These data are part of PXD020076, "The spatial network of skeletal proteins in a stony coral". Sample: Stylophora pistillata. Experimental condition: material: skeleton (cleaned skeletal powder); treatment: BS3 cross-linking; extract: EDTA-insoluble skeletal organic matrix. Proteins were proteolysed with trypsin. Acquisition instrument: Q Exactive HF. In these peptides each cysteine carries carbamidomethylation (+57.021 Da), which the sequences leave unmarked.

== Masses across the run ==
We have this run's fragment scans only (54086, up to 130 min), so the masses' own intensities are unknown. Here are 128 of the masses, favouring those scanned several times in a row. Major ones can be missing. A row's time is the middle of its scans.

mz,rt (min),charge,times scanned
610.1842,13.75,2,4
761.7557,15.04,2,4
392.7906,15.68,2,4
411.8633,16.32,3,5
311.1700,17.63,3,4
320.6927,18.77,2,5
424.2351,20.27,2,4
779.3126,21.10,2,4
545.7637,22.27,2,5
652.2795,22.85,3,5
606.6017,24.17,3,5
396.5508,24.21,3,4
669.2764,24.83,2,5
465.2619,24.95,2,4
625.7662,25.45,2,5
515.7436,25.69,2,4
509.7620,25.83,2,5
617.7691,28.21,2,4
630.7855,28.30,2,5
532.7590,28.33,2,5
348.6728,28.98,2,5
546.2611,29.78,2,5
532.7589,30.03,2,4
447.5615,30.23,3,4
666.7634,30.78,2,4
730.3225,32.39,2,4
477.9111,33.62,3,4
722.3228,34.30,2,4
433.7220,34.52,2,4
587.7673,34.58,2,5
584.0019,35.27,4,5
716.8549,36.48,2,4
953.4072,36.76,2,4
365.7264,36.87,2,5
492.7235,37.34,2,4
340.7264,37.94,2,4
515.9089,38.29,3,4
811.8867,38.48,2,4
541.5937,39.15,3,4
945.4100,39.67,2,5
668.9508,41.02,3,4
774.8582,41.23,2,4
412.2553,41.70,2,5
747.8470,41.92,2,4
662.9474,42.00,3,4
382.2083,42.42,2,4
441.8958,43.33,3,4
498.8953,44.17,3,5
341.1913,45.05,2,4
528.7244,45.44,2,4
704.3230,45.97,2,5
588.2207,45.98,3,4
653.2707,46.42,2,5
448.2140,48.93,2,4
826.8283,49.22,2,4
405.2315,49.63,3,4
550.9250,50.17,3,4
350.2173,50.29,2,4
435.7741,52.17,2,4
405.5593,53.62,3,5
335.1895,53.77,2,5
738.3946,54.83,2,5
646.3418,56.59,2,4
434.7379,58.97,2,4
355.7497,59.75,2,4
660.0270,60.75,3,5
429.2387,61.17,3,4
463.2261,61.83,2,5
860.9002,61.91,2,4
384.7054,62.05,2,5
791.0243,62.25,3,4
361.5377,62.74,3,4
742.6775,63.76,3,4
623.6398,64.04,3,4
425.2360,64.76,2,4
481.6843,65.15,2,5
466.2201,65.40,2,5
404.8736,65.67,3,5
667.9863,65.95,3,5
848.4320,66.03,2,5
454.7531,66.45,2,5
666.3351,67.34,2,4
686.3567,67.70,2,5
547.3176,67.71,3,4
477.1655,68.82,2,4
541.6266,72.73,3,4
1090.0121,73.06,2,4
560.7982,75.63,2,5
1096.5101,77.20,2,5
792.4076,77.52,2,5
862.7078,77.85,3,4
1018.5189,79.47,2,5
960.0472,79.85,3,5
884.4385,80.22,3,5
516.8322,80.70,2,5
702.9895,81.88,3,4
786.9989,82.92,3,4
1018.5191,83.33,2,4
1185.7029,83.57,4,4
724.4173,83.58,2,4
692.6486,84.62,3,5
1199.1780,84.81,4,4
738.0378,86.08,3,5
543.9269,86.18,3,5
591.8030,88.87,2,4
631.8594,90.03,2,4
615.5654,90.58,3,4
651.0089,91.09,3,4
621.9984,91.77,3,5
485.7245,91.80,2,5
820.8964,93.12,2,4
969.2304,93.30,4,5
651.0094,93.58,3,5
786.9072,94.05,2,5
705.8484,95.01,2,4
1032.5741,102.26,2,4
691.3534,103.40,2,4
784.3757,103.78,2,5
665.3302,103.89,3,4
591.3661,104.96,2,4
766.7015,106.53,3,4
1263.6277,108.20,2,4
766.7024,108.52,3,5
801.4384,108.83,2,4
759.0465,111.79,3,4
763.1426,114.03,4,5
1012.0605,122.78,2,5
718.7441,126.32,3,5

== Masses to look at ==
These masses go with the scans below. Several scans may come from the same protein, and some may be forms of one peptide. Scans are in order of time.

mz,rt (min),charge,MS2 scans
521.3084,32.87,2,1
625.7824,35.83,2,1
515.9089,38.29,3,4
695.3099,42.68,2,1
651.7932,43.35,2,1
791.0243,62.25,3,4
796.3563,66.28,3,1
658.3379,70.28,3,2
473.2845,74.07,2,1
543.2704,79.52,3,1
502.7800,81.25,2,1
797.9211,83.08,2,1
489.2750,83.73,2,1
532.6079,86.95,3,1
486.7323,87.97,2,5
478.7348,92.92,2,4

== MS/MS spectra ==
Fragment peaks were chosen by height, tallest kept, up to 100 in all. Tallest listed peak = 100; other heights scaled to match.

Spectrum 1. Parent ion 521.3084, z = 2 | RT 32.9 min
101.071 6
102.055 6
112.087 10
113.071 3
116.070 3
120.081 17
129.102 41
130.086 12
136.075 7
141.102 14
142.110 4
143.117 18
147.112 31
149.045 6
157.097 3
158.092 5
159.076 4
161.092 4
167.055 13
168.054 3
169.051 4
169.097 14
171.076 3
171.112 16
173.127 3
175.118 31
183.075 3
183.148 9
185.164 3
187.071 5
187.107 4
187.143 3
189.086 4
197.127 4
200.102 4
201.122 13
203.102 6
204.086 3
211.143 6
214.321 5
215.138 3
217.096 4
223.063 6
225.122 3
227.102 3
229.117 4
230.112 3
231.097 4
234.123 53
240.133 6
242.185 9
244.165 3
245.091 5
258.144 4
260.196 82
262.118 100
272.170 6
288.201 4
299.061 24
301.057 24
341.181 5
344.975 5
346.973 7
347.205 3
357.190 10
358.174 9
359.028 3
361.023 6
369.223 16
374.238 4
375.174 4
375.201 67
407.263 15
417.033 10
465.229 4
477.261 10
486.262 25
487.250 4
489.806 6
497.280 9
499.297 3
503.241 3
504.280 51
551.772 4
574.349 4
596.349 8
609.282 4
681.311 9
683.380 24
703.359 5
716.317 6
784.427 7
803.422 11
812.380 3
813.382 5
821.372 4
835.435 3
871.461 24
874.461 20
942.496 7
Call: no confident match

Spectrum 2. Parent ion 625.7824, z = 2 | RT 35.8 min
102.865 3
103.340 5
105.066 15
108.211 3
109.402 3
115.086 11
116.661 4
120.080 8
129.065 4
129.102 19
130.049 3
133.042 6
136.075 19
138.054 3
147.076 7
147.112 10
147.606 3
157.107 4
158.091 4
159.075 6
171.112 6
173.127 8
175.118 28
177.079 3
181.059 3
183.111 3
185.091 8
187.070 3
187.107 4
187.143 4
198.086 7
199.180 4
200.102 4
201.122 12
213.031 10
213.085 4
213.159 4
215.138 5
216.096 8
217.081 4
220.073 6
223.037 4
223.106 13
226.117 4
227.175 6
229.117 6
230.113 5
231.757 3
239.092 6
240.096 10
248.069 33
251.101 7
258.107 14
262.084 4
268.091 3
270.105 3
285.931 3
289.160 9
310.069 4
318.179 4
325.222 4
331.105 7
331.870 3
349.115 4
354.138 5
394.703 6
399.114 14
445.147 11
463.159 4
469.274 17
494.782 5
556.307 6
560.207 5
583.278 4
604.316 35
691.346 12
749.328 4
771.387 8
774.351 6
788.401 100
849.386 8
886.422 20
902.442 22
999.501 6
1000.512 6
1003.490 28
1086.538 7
Call: SCTNPSPAFGGR
Assignment confidence: 99%
Assignments:
120.080 imm(F)
133.042 imm(C(cam))
157.107 y1-H2O
158.091 y1-NH3
175.118 y1
185.091 internal PS
198.086 internal TN-H2O
216.096 internal TN
220.073 a2
248.069 b2
262.084 internal CT
289.160 y3
331.105 b3-H2O
349.115 b3
394.703 y8(2+)
445.147 b4-H2O
463.159 b4
560.207 b5
604.316 y6
691.346 y7
788.401 y8
902.442 y9
1003.490 y10

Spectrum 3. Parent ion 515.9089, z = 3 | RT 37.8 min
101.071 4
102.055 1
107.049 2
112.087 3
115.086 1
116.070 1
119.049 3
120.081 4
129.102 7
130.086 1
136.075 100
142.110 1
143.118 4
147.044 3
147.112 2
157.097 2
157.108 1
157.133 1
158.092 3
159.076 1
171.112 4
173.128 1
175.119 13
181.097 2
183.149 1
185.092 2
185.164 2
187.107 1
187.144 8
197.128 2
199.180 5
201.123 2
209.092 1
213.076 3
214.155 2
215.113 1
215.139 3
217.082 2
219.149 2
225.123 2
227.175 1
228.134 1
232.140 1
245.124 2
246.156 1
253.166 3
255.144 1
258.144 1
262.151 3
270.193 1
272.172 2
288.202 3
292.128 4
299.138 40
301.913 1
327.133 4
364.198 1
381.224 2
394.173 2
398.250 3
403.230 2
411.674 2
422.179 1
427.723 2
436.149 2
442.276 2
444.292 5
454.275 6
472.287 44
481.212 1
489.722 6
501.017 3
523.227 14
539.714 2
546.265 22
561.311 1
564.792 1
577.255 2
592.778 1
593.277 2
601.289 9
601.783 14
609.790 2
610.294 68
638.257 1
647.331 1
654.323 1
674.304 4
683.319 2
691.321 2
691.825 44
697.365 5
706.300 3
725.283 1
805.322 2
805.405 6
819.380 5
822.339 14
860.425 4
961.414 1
Call: YYQLRPSDTCSR
Assignment confidence: 99%
Assignments:
101.071 imm(Q)
112.087 imm(R-NH3)
136.075 imm(Y)
157.097 internal PS-CO
157.108 y1-H2O
158.092 y1-NH3
175.119 y1
185.092 internal PS
217.082 internal DT
245.124 y2-NH3
262.151 y2
270.193 internal LR
292.128 internal YQ
299.138 a2
327.133 b2
398.250 internal QLR
411.674 y7(2+)
422.179 y3
454.275 internal LRPS
481.212 y8-NH3(2+)
489.722 y8(2+)
523.227 y4
546.265 y9(2+)
561.311 internal YQLR
601.289 y10-H2O(2+)
601.783 y10-NH3(2+)
610.294 y10(2+)
638.257 y5
683.319 y11-NH3(2+)
691.825 y11(2+)
725.283 y6
822.339 y7
961.414 y8-NH3

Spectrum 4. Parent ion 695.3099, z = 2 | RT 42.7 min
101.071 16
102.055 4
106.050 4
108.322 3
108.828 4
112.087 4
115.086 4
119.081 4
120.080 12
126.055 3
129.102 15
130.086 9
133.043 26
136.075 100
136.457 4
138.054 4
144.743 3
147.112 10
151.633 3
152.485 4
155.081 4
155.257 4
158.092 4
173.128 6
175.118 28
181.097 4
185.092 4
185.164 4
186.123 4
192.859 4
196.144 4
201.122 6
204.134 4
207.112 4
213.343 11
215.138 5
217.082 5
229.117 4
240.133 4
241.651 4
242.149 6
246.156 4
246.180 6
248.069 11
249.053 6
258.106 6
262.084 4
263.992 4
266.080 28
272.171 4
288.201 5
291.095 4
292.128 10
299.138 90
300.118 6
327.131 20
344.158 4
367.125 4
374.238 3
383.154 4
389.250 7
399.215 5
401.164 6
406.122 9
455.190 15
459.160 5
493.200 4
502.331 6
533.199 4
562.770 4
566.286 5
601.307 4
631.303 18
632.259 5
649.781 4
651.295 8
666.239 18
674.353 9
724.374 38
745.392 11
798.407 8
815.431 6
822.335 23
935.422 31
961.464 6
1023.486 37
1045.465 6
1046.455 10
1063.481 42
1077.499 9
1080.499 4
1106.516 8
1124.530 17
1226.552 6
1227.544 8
Relative to scan 3, the neutral mass is about 156.10 Da lighter. Recurring here: that scan's b2. Shifted by that mass: that scan's y2 to 106.050 (y1 here), y3 to 266.080 (y2 here), y4 to 367.125 (y3 here), y7 to 666.239 (y6 here).
Call: YYQLRPSDTCS
Assignment confidence: 99%
Assignments:
101.071 imm(Q)
106.050 y1
112.087 imm(R-NH3)
133.043 imm(C(cam))
136.075 imm(Y)
185.092 internal PS
217.082 internal DT
242.149 internal QL
248.069 y2-H2O
262.084 internal TC
266.080 y2
292.128 internal YQ
299.138 a2
300.118 internal PSD
327.131 b2
367.125 y3
401.164 internal PSDT
455.190 b3
562.770 b9(2+)
666.239 y6
724.374 b5
822.335 y7
935.422 y8
1023.486 b8
1045.465 y9-H2O
1046.455 y9-NH3
1063.481 y9
1106.516 b9-H2O
1124.530 b9
1226.552 y10

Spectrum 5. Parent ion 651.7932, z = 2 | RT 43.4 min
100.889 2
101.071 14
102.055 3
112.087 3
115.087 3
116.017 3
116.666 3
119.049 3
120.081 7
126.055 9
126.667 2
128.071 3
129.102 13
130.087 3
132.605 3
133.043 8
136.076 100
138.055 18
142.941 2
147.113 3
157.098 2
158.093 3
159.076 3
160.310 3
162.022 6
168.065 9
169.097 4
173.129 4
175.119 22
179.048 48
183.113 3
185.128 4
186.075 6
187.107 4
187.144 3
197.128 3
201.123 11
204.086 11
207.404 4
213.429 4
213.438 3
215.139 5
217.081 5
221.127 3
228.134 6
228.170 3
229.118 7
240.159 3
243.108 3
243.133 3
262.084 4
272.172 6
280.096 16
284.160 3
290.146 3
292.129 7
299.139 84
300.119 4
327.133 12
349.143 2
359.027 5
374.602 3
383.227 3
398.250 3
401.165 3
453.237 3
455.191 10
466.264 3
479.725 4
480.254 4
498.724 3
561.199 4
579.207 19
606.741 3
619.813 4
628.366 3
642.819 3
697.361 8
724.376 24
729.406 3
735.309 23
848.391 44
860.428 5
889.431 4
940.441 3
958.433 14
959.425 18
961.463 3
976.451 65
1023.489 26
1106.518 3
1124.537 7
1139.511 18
Against scan 4, this peptide measures about 87.03 Da lighter. Recurring here: scan 4's b2, b3, b5, b8 and b9. Moved by the same mass: that scan's y2 to 179.048 (y1 here), y3 to 280.096 (y2 here), y6 to 579.207 (y5 here), y7 to 735.309 (y6 here), y8 to 848.391 (y7 here).
Call: YYQLRPSDTC
Assignment confidence: 99%
Assignments:
101.071 imm(Q)
112.087 imm(R-NH3)
133.043 imm(C(cam))
136.076 imm(Y)
179.048 y1
217.081 internal DT
262.084 y2-H2O
280.096 y2
292.129 internal YQ
299.139 a2
300.119 internal PSD
327.133 b2
398.250 internal QLR
401.165 internal PSDT
455.191 b3
479.725 y8-H2O(2+)
561.199 y5-H2O
579.207 y5
724.376 b5
735.309 y6
848.391 y7
958.433 y8-H2O
959.425 y8-NH3
976.451 y8
1023.489 b8
1106.518 b9-H2O
1124.537 b9
1139.511 y9

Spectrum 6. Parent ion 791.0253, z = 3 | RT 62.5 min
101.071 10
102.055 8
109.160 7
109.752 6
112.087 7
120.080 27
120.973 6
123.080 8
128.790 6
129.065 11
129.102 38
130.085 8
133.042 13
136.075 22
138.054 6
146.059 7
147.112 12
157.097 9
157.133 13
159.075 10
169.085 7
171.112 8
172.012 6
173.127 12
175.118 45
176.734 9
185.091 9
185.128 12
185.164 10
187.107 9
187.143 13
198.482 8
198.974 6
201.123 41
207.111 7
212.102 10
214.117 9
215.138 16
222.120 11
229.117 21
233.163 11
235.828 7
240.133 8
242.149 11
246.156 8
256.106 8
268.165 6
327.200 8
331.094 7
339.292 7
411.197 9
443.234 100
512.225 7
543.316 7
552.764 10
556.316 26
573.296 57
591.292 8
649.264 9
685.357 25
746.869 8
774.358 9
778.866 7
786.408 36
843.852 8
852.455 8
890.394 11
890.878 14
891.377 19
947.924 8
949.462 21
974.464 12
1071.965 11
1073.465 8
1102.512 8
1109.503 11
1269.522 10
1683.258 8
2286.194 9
Call: DLTSRW[+15.9949]AQQCCYTEIPGGGR
Assignment confidence: 70%
Close rivals: none of these, 30%
Assignments:
101.071 imm(Q)
102.055 imm(E)
112.087 imm(R-NH3)
133.042 imm(C(cam))
136.075 imm(Y)
175.118 y1
187.143 internal LT-CO
201.123 a2
212.102 internal PGG
215.138 internal LT
222.120 y5(2+)
229.117 b2
268.165 internal IPG
443.234 y5
556.316 y6
573.296 b5
685.357 y7
786.408 y8
843.852 b13(2+)
890.878 y15-H2O(2+)
891.377 y15-NH3(2+)
949.462 y9
974.464 b8
1071.965 y18(2+)
1102.512 b9
1109.503 y10
1269.522 y11

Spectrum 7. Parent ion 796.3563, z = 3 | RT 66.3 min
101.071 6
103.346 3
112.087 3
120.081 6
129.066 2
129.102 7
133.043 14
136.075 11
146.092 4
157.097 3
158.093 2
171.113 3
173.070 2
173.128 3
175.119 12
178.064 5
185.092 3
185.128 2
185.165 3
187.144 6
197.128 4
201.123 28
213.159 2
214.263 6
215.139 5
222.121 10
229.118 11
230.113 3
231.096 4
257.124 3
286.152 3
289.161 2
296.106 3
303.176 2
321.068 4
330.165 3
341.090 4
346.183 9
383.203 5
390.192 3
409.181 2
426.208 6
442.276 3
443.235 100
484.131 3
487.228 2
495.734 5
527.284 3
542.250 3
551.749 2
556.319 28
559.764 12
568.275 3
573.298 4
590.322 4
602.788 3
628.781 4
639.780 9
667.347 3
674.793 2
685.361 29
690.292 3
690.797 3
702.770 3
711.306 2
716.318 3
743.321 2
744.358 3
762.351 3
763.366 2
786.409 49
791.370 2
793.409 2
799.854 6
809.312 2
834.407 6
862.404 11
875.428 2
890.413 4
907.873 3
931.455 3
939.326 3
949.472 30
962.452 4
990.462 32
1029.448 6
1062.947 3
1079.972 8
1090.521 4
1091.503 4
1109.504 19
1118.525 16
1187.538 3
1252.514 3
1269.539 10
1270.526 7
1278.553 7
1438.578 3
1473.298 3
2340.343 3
Call: DLTSRW[+31.9898]AQQCCYTEIPGGGR
Assignment confidence: 90%
Assignments:
101.071 imm(Q)
112.087 imm(R-NH3)
133.043 imm(C(cam))
136.075 imm(Y)
158.093 y1-NH3
175.119 y1
187.144 internal LT-CO
197.128 internal LT-H2O
201.123 a2
215.139 internal LT
222.121 y5(2+)
229.118 b2
231.096 internal TE
257.124 internal QQ
289.161 y3
321.068 internal CC
330.165 b3
346.183 y4
426.208 y5-NH3
443.235 y5
484.131 internal CCY
495.734 b8(2+)
556.319 y6
559.764 b9(2+)
573.298 b5
639.780 b10(2+)
667.347 y7-H2O
685.361 y7
690.292 y12-H2O(2+)
690.797 y12-H2O(2+)+i
786.409 y8
791.370 b6
834.407 a7
862.404 b7
907.873 y15(2+)
931.455 y9-H2O
949.472 y9
990.462 b8
1029.448 y17(2+)
1079.972 y18(2+)
1090.521 a9
1109.504 y10
1118.525 b9
1252.514 y11-NH3
1269.539 y11
1278.553 b10
1438.578 b11

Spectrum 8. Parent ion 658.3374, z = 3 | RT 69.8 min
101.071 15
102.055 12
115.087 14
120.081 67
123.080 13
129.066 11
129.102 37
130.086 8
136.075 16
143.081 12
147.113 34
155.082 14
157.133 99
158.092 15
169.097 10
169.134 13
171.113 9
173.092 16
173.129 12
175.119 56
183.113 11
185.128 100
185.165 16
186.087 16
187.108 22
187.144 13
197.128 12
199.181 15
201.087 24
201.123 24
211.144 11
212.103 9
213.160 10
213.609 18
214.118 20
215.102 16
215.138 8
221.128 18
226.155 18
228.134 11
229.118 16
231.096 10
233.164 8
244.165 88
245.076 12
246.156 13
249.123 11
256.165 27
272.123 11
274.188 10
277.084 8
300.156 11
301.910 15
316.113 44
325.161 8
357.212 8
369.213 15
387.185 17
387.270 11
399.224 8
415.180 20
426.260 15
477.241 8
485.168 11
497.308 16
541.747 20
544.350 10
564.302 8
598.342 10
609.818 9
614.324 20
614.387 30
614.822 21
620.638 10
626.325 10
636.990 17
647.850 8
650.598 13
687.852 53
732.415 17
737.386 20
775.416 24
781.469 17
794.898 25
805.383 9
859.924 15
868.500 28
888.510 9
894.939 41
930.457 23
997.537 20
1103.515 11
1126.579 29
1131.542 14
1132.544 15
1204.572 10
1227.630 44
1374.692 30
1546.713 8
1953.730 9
Call: LAAEDVFTEESGARPGVPK
Assignment confidence: 99%
Assignments:
101.071 internal GA-CO
102.055 imm(E)
115.087 internal AA-CO
120.081 imm(F)
129.066 internal GA
129.102 y1-H2O
130.086 y1-NH3
143.081 internal AA
147.113 y1
155.082 internal PG
157.133 a2
169.134 internal VP-CO
173.092 internal AE-CO
185.128 b2
187.108 internal DV-CO
197.128 internal VP
201.087 internal AE
215.102 internal DV
221.128 internal FT-CO
226.155 y2-H2O
231.096 internal TE
244.165 y2
245.076 internal ED
249.123 internal FT
256.165 b3
272.123 internal AAE
316.113 internal AED
415.180 internal AEDV
497.308 y5
614.324 y12(2+)
614.822 y12(2+)+i
620.638 y18(3+)
687.852 y13(2+)
737.386 y14(2+)
781.469 y8
794.898 y15(2+)
868.500 y9
894.939 y17(2+)
930.457 y18(2+)
997.537 y10
1126.579 y11
1227.630 y12
1374.692 y13

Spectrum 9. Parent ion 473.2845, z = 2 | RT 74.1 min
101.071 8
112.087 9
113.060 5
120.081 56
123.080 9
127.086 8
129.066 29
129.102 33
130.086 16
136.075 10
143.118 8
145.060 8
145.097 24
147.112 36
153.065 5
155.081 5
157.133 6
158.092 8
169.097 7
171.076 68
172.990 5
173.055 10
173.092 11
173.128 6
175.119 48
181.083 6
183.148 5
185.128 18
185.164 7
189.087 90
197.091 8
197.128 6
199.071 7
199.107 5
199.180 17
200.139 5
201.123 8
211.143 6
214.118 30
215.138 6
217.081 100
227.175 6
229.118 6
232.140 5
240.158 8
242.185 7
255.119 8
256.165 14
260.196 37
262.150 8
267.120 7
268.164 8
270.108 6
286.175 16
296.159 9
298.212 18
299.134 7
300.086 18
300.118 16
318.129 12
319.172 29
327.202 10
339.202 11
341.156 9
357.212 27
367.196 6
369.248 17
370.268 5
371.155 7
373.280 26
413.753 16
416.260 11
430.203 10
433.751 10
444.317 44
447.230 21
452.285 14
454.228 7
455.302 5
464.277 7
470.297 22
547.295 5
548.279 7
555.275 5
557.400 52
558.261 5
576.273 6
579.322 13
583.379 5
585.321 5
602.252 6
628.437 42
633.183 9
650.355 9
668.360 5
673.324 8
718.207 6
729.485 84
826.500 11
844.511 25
Call: TDTALALLK
Assignment confidence: 99%
Assignments:
129.102 y1-H2O
130.086 y1-NH3
147.112 y1
189.087 a2
199.071 b2-H2O
217.081 b2
242.185 y2-H2O
256.165 internal ALA
260.196 y2
268.164 internal TAL-H2O
286.175 internal TAL
298.212 internal LAL
300.118 b3-H2O
318.129 b3
357.212 internal TALA
369.248 internal ALAL
371.155 b4-H2O
373.280 y3
413.753 y8-H2O(2+)
444.317 y4
464.277 precursor-H2O(2+)
555.275 b6-H2O
557.400 y5
628.437 y6
668.360 b7-H2O
729.485 y7
826.500 y8-H2O
844.511 y8

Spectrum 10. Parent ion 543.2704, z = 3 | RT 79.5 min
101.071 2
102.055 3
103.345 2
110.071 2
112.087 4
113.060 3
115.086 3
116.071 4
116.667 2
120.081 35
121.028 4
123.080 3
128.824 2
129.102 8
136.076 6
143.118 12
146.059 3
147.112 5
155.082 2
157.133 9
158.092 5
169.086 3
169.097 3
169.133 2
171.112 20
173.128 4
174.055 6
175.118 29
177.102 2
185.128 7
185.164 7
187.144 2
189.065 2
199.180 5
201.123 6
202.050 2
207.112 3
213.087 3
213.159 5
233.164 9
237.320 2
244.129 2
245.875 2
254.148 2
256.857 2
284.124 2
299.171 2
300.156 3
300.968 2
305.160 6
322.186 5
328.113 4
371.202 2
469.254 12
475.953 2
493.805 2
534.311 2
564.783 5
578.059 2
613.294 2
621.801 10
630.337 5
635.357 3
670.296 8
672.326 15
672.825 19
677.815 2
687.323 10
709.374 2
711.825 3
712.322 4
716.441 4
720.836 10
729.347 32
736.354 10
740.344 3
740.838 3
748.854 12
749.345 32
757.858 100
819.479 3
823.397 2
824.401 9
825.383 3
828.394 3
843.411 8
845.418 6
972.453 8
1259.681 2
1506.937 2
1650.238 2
Call: LGNTNREGVW[+31.9898]FFR
Assignment confidence: 90%
Assignments:
102.055 imm(E)
112.087 imm(R-NH3)
120.081 imm(F)
143.118 a2
158.092 y1-NH3
171.112 b2
175.118 y1
305.160 y2-NH3
322.186 y2
469.254 y3
564.783 y8(2+)
613.294 y9-NH3(2+)
621.801 y9(2+)
670.296 y4-NH3
672.326 y10(2+)
672.825 y10(2+)+i
687.323 y4
720.836 y11-NH3(2+)
729.347 y11(2+)
748.854 y12-H2O(2+)
749.345 y12-NH3(2+)
757.858 y12(2+)
824.401 b8-H2O
825.383 b8-NH3
843.411 y6
972.453 y7

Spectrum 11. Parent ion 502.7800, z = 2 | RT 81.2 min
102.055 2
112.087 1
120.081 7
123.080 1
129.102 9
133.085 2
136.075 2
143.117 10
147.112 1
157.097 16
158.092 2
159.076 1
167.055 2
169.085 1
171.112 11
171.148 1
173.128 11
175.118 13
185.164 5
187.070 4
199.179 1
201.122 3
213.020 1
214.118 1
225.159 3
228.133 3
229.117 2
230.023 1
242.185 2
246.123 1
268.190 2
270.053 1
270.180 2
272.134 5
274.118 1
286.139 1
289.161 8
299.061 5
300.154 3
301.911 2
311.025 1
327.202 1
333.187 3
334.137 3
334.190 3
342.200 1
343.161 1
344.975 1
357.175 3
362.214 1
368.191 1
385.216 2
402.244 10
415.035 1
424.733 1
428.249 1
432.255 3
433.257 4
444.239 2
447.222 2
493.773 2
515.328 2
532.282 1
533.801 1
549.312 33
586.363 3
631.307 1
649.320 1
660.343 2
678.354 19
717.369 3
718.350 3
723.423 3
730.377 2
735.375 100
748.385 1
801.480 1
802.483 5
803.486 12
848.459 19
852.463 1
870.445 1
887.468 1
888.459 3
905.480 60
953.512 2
Call: VGLGEFLNR
Assignment confidence: 99%
Assignments:
102.055 imm(E)
112.087 imm(R-NH3)
120.081 imm(F)
129.102 a2
143.117 internal GL-CO
157.097 b2
158.092 y1-NH3
159.076 internal GE-CO
171.112 internal GL
175.118 y1
187.070 internal GE
228.133 internal LN
242.185 a3
270.180 b3
272.134 y2-NH3
289.161 y2
300.154 internal LGE
327.202 b4
334.137 internal GEF
357.175 internal GLGE
368.191 y6(2+)
385.216 y3-NH3
402.244 y3
424.733 y7(2+)
444.239 y8-H2O(2+)
447.222 internal LGEF
493.773 precursor-H2O(2+)
532.282 y4-NH3
549.312 y4
660.343 y5-H2O
678.354 y5
717.369 y6-H2O
718.350 y6-NH3
735.375 y6
848.459 y7
887.468 y8-H2O
888.459 y8-NH3
905.480 y8
Apparently also in the isolation window: IVDLLTEHAAAVVR/3 at m/z 502.96, with y5 515.328, y6 586.363, y7 723.423, y8 852.463, y9 953.512

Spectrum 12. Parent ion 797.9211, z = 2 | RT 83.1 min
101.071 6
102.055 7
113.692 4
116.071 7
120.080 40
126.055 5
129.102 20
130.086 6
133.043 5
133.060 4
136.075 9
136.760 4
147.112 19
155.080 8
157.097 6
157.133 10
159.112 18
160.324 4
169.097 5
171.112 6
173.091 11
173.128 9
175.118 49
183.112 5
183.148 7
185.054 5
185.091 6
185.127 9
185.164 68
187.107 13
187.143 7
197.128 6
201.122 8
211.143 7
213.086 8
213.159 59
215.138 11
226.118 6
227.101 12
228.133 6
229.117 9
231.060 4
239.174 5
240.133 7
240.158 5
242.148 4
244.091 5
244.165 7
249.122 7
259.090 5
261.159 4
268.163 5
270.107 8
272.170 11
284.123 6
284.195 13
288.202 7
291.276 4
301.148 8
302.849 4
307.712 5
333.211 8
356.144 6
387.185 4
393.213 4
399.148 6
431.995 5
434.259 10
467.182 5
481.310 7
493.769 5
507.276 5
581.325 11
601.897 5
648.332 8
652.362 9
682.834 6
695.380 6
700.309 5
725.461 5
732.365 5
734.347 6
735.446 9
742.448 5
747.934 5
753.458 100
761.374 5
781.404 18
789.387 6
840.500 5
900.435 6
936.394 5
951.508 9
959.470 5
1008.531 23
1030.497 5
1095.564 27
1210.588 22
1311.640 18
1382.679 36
Call: LVATDSGGLEAFTSVK
Assignment confidence: 99%
Assignments:
102.055 imm(E)
120.080 imm(F)
129.102 y1-H2O
130.086 y1-NH3
147.112 y1
185.164 a2
213.159 b2
228.133 internal GGL
284.195 b3
333.211 y3
387.185 internal VATD
434.259 y4
581.325 y5
652.362 y6
682.834 y14-H2O(2+)
732.365 y15-H2O(2+)
781.404 y7
951.508 y9
1008.531 y10
1095.564 y11
1210.588 y12
1311.640 y13
1382.679 y14

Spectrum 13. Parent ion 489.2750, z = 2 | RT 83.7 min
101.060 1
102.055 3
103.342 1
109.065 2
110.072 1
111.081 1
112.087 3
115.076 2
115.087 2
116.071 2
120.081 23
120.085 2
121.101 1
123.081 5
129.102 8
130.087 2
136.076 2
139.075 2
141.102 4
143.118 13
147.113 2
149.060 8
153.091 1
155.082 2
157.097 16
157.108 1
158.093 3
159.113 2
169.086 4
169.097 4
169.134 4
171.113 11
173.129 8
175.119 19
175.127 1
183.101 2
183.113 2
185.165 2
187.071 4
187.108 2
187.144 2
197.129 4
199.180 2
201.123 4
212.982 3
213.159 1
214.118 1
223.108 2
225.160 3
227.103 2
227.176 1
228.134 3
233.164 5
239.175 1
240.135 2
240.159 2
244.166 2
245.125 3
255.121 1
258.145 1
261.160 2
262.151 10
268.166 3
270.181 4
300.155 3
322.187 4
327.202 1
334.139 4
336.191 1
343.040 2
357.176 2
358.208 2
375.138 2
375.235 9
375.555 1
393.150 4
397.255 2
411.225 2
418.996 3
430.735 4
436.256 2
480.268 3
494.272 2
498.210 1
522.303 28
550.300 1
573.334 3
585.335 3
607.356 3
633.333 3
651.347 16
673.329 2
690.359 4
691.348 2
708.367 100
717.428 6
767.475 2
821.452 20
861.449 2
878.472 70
Call: VGLGEFLSR
Assignment confidence: 99%
Assignments:
102.055 imm(E)
112.087 imm(R-NH3)
120.081 imm(F)
129.102 a2
143.118 internal GL-CO
157.097 b2
157.108 y1-H2O
158.093 y1-NH3
171.113 internal GL
173.129 internal LS-CO
175.119 y1
183.113 internal LS-H2O
187.071 internal GE
201.123 internal LS
228.134 internal GLG
233.164 internal FL-CO
245.125 y2-NH3
261.160 internal FL
262.151 y2
270.181 b3
300.155 internal LGE
327.202 b4
334.139 internal GEF
357.176 internal GLGE
358.208 y3-NH3
375.235 y3
411.225 y7(2+)
430.735 y8-H2O(2+)
480.268 precursor-H2O(2+)
522.303 y4
633.333 y5-H2O
651.347 y5
690.359 y6-H2O
691.348 y6-NH3
708.367 y6
821.452 y7
861.449 y8-NH3
878.472 y8

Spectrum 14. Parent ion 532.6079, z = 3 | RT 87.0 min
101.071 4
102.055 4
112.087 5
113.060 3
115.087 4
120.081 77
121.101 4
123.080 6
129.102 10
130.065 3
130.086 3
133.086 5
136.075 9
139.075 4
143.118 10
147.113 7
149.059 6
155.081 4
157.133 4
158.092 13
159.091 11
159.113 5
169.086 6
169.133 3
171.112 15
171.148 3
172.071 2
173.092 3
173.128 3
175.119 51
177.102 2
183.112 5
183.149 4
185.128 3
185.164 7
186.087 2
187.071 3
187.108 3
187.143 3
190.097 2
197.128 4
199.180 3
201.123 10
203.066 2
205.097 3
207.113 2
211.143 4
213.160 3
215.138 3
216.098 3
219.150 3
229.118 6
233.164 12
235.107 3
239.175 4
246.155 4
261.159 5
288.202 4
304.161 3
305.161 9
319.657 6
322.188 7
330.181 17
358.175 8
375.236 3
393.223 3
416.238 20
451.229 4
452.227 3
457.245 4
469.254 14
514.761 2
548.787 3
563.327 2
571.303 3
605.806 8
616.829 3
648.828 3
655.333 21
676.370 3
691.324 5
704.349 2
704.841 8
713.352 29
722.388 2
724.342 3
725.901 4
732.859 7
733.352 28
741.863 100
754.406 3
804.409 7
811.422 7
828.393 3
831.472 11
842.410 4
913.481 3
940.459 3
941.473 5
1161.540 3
Against scan 10, this peptide measures about 31.99 Da lighter. Shared peaks include that scan's b2, y1, y2 and y3. Moved by the same mass, divided by the ion's charge: that scan's y4 to 655.333, y6 to 811.422, y7 to 940.459, y8(2+) to 548.787, y9(2+) to 605.806.
Call: LGNTNREGVWFFR
Assignment confidence: 99%
Assignments:
102.055 imm(E)
112.087 imm(R-NH3)
120.081 imm(F)
143.118 a2
158.092 y1-NH3
159.091 imm(W)
171.112 b2
172.071 internal GN
175.119 y1
187.071 internal EG
216.098 internal NT
305.161 y2-NH3
319.657 y4-NH3(2+)
322.188 y2
452.227 y3-NH3
469.254 y3
548.787 y8(2+)
605.806 y9(2+)
655.333 y4
704.349 y11-H2O(2+)
704.841 y11-NH3(2+)
713.352 y11(2+)
732.859 y12-H2O(2+)
733.352 y12-NH3(2+)
741.863 y12(2+)
754.406 y5
811.422 y6
842.410 b8
913.481 a9
940.459 y7
941.473 b9

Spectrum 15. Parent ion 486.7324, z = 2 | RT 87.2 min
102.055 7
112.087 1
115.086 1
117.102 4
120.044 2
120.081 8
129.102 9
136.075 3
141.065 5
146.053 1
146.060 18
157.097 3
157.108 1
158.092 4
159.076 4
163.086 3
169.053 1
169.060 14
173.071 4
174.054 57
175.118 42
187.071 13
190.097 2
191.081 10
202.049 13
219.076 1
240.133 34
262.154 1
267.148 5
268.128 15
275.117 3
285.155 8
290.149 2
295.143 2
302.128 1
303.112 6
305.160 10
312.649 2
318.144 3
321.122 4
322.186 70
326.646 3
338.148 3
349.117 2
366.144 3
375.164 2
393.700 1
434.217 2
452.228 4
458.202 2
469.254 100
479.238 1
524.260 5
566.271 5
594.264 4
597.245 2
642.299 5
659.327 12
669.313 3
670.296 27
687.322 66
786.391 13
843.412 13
Compared with scan 10, this peptide measures about 655.34 Da lighter. Shared peaks include that scan's y1, y2, y3, y4 and y6.
Call: EGVW[+31.9898]FFR
Assignment confidence: 90%
Assignments:
102.055 a1
112.087 imm(R-NH3)
120.081 imm(F)
129.102 internal GV-CO
157.097 internal GV
157.108 y1-H2O
158.092 y1-NH3
159.076 a2
169.060 b2-H2O
175.118 y1
187.071 b2
267.148 internal FF-CO
268.128 b3-H2O
290.149 internal VW[+31.9898]-CO
295.143 internal FF
305.160 y2-NH3
318.144 internal VW[+31.9898]
322.186 y2
338.148 internal W[+31.9898]F-CO
366.144 internal W[+31.9898]F
375.164 internal GVW[+31.9898]
393.700 y5(2+)
452.228 y3-NH3
469.254 y3
669.313 y4-H2O
670.296 y4-NH3
687.322 y4
786.391 y5
843.412 y6

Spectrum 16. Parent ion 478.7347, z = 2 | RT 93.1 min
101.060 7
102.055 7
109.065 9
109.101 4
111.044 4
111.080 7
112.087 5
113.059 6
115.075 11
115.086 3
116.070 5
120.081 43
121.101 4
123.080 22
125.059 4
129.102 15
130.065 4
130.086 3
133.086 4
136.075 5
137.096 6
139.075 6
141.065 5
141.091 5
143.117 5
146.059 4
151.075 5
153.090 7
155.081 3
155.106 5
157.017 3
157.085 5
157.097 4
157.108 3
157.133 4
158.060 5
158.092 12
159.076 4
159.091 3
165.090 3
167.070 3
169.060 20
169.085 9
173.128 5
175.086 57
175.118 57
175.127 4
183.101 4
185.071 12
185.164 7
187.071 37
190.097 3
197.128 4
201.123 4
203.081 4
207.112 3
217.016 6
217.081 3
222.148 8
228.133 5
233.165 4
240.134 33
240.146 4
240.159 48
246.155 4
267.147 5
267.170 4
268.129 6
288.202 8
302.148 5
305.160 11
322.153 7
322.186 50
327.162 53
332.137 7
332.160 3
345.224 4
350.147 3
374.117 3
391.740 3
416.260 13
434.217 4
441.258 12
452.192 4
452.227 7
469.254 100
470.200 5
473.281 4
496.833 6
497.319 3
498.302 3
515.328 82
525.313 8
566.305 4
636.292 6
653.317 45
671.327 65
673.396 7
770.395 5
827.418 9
Against scan 15, the neutral mass is about 16.00 Da lighter. Shared peaks include that scan's b2, y1, y2 and y3. Shifted by that mass: that scan's y4 to 671.327, y5 to 770.395, y6 to 827.418.
Call: EGVW[+15.9949]FFR
Assignment confidence: 90%
Assignments:
102.055 a1
112.087 imm(R-NH3)
120.081 imm(F)
157.108 y1-H2O
158.092 y1-NH3
159.076 a2
159.091 imm(W)
169.060 b2-H2O
175.118 y1
187.071 b2
268.129 b3-H2O
305.160 y2-NH3
322.186 y2
452.227 y3-NH3
469.254 y3
470.200 b4-H2O
653.317 y4-H2O
671.327 y4
770.395 y5
827.418 y6

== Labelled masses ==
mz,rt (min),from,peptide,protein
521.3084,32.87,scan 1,unknown,-
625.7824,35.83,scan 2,SCTNPSPAFGGR,HMCN1
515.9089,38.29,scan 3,YYQLRPSDTCSR,Sushi domain-containing protein (M1TA67)
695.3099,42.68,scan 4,YYQLRPSDTCS,Sushi domain-containing protein (M1TA67)
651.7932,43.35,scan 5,YYQLRPSDTC,Sushi domain-containing protein (M1TA67)
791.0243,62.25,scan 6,DLTSRW[+15.9949]AQQCCYTEIPGGGR (uncertain),"Sushi domain-containing protein (M1TA67), if the peptide is right"
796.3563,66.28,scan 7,DLTSRW[+31.9898]AQQCCYTEIPGGGR,Sushi domain-containing protein (M1TA67)
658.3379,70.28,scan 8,LAAEDVFTEESGARPGVPK,HMCN1
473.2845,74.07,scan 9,TDTALALLK,Uncharacterized protein (A0A2B4STM0)
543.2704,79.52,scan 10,LGNTNREGVW[+31.9898]FFR,Sushi domain-containing protein (M1TA67)
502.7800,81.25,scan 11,VGLGEFLNR,Uncharacterized protein (A0A2B4STM0)
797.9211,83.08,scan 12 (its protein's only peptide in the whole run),LVATDSGGLEAFTSVK,DAG1 (rests on one peptide)
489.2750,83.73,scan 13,VGLGEFLSR,a variant or close relative of Uncharacterized protein (A0A2B4STM0)
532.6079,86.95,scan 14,LGNTNREGVWFFR,Sushi domain-containing protein (M1TA67)
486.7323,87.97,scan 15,EGVW[+31.9898]FFR,Sushi domain-containing protein (M1TA67)
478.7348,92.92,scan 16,EGVW[+15.9949]FFR,Sushi domain-containing protein (M1TA67)

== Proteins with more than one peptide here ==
- Scans 2 and 8: 2 peptides of Hemicentin-1 (HMCN1, A0A2B4RG24). These scans cover residues 470-481 and 1260-1278 of its 1960 residues.
- Scans 3, 4, 5, 7, 10, 14, 15 and 16: 6 peptides of Sushi domain-containing protein (M1TA67). These scans cover residues 31-43, 111-130 and 171-182 of its 457 residues. Scan 6 may belong here too.
- Scans 9, 11 and 13: 3 peptides of Uncharacterized protein (AWC38_SpisGene3395, A0A2B4STM0) or of its close relatives.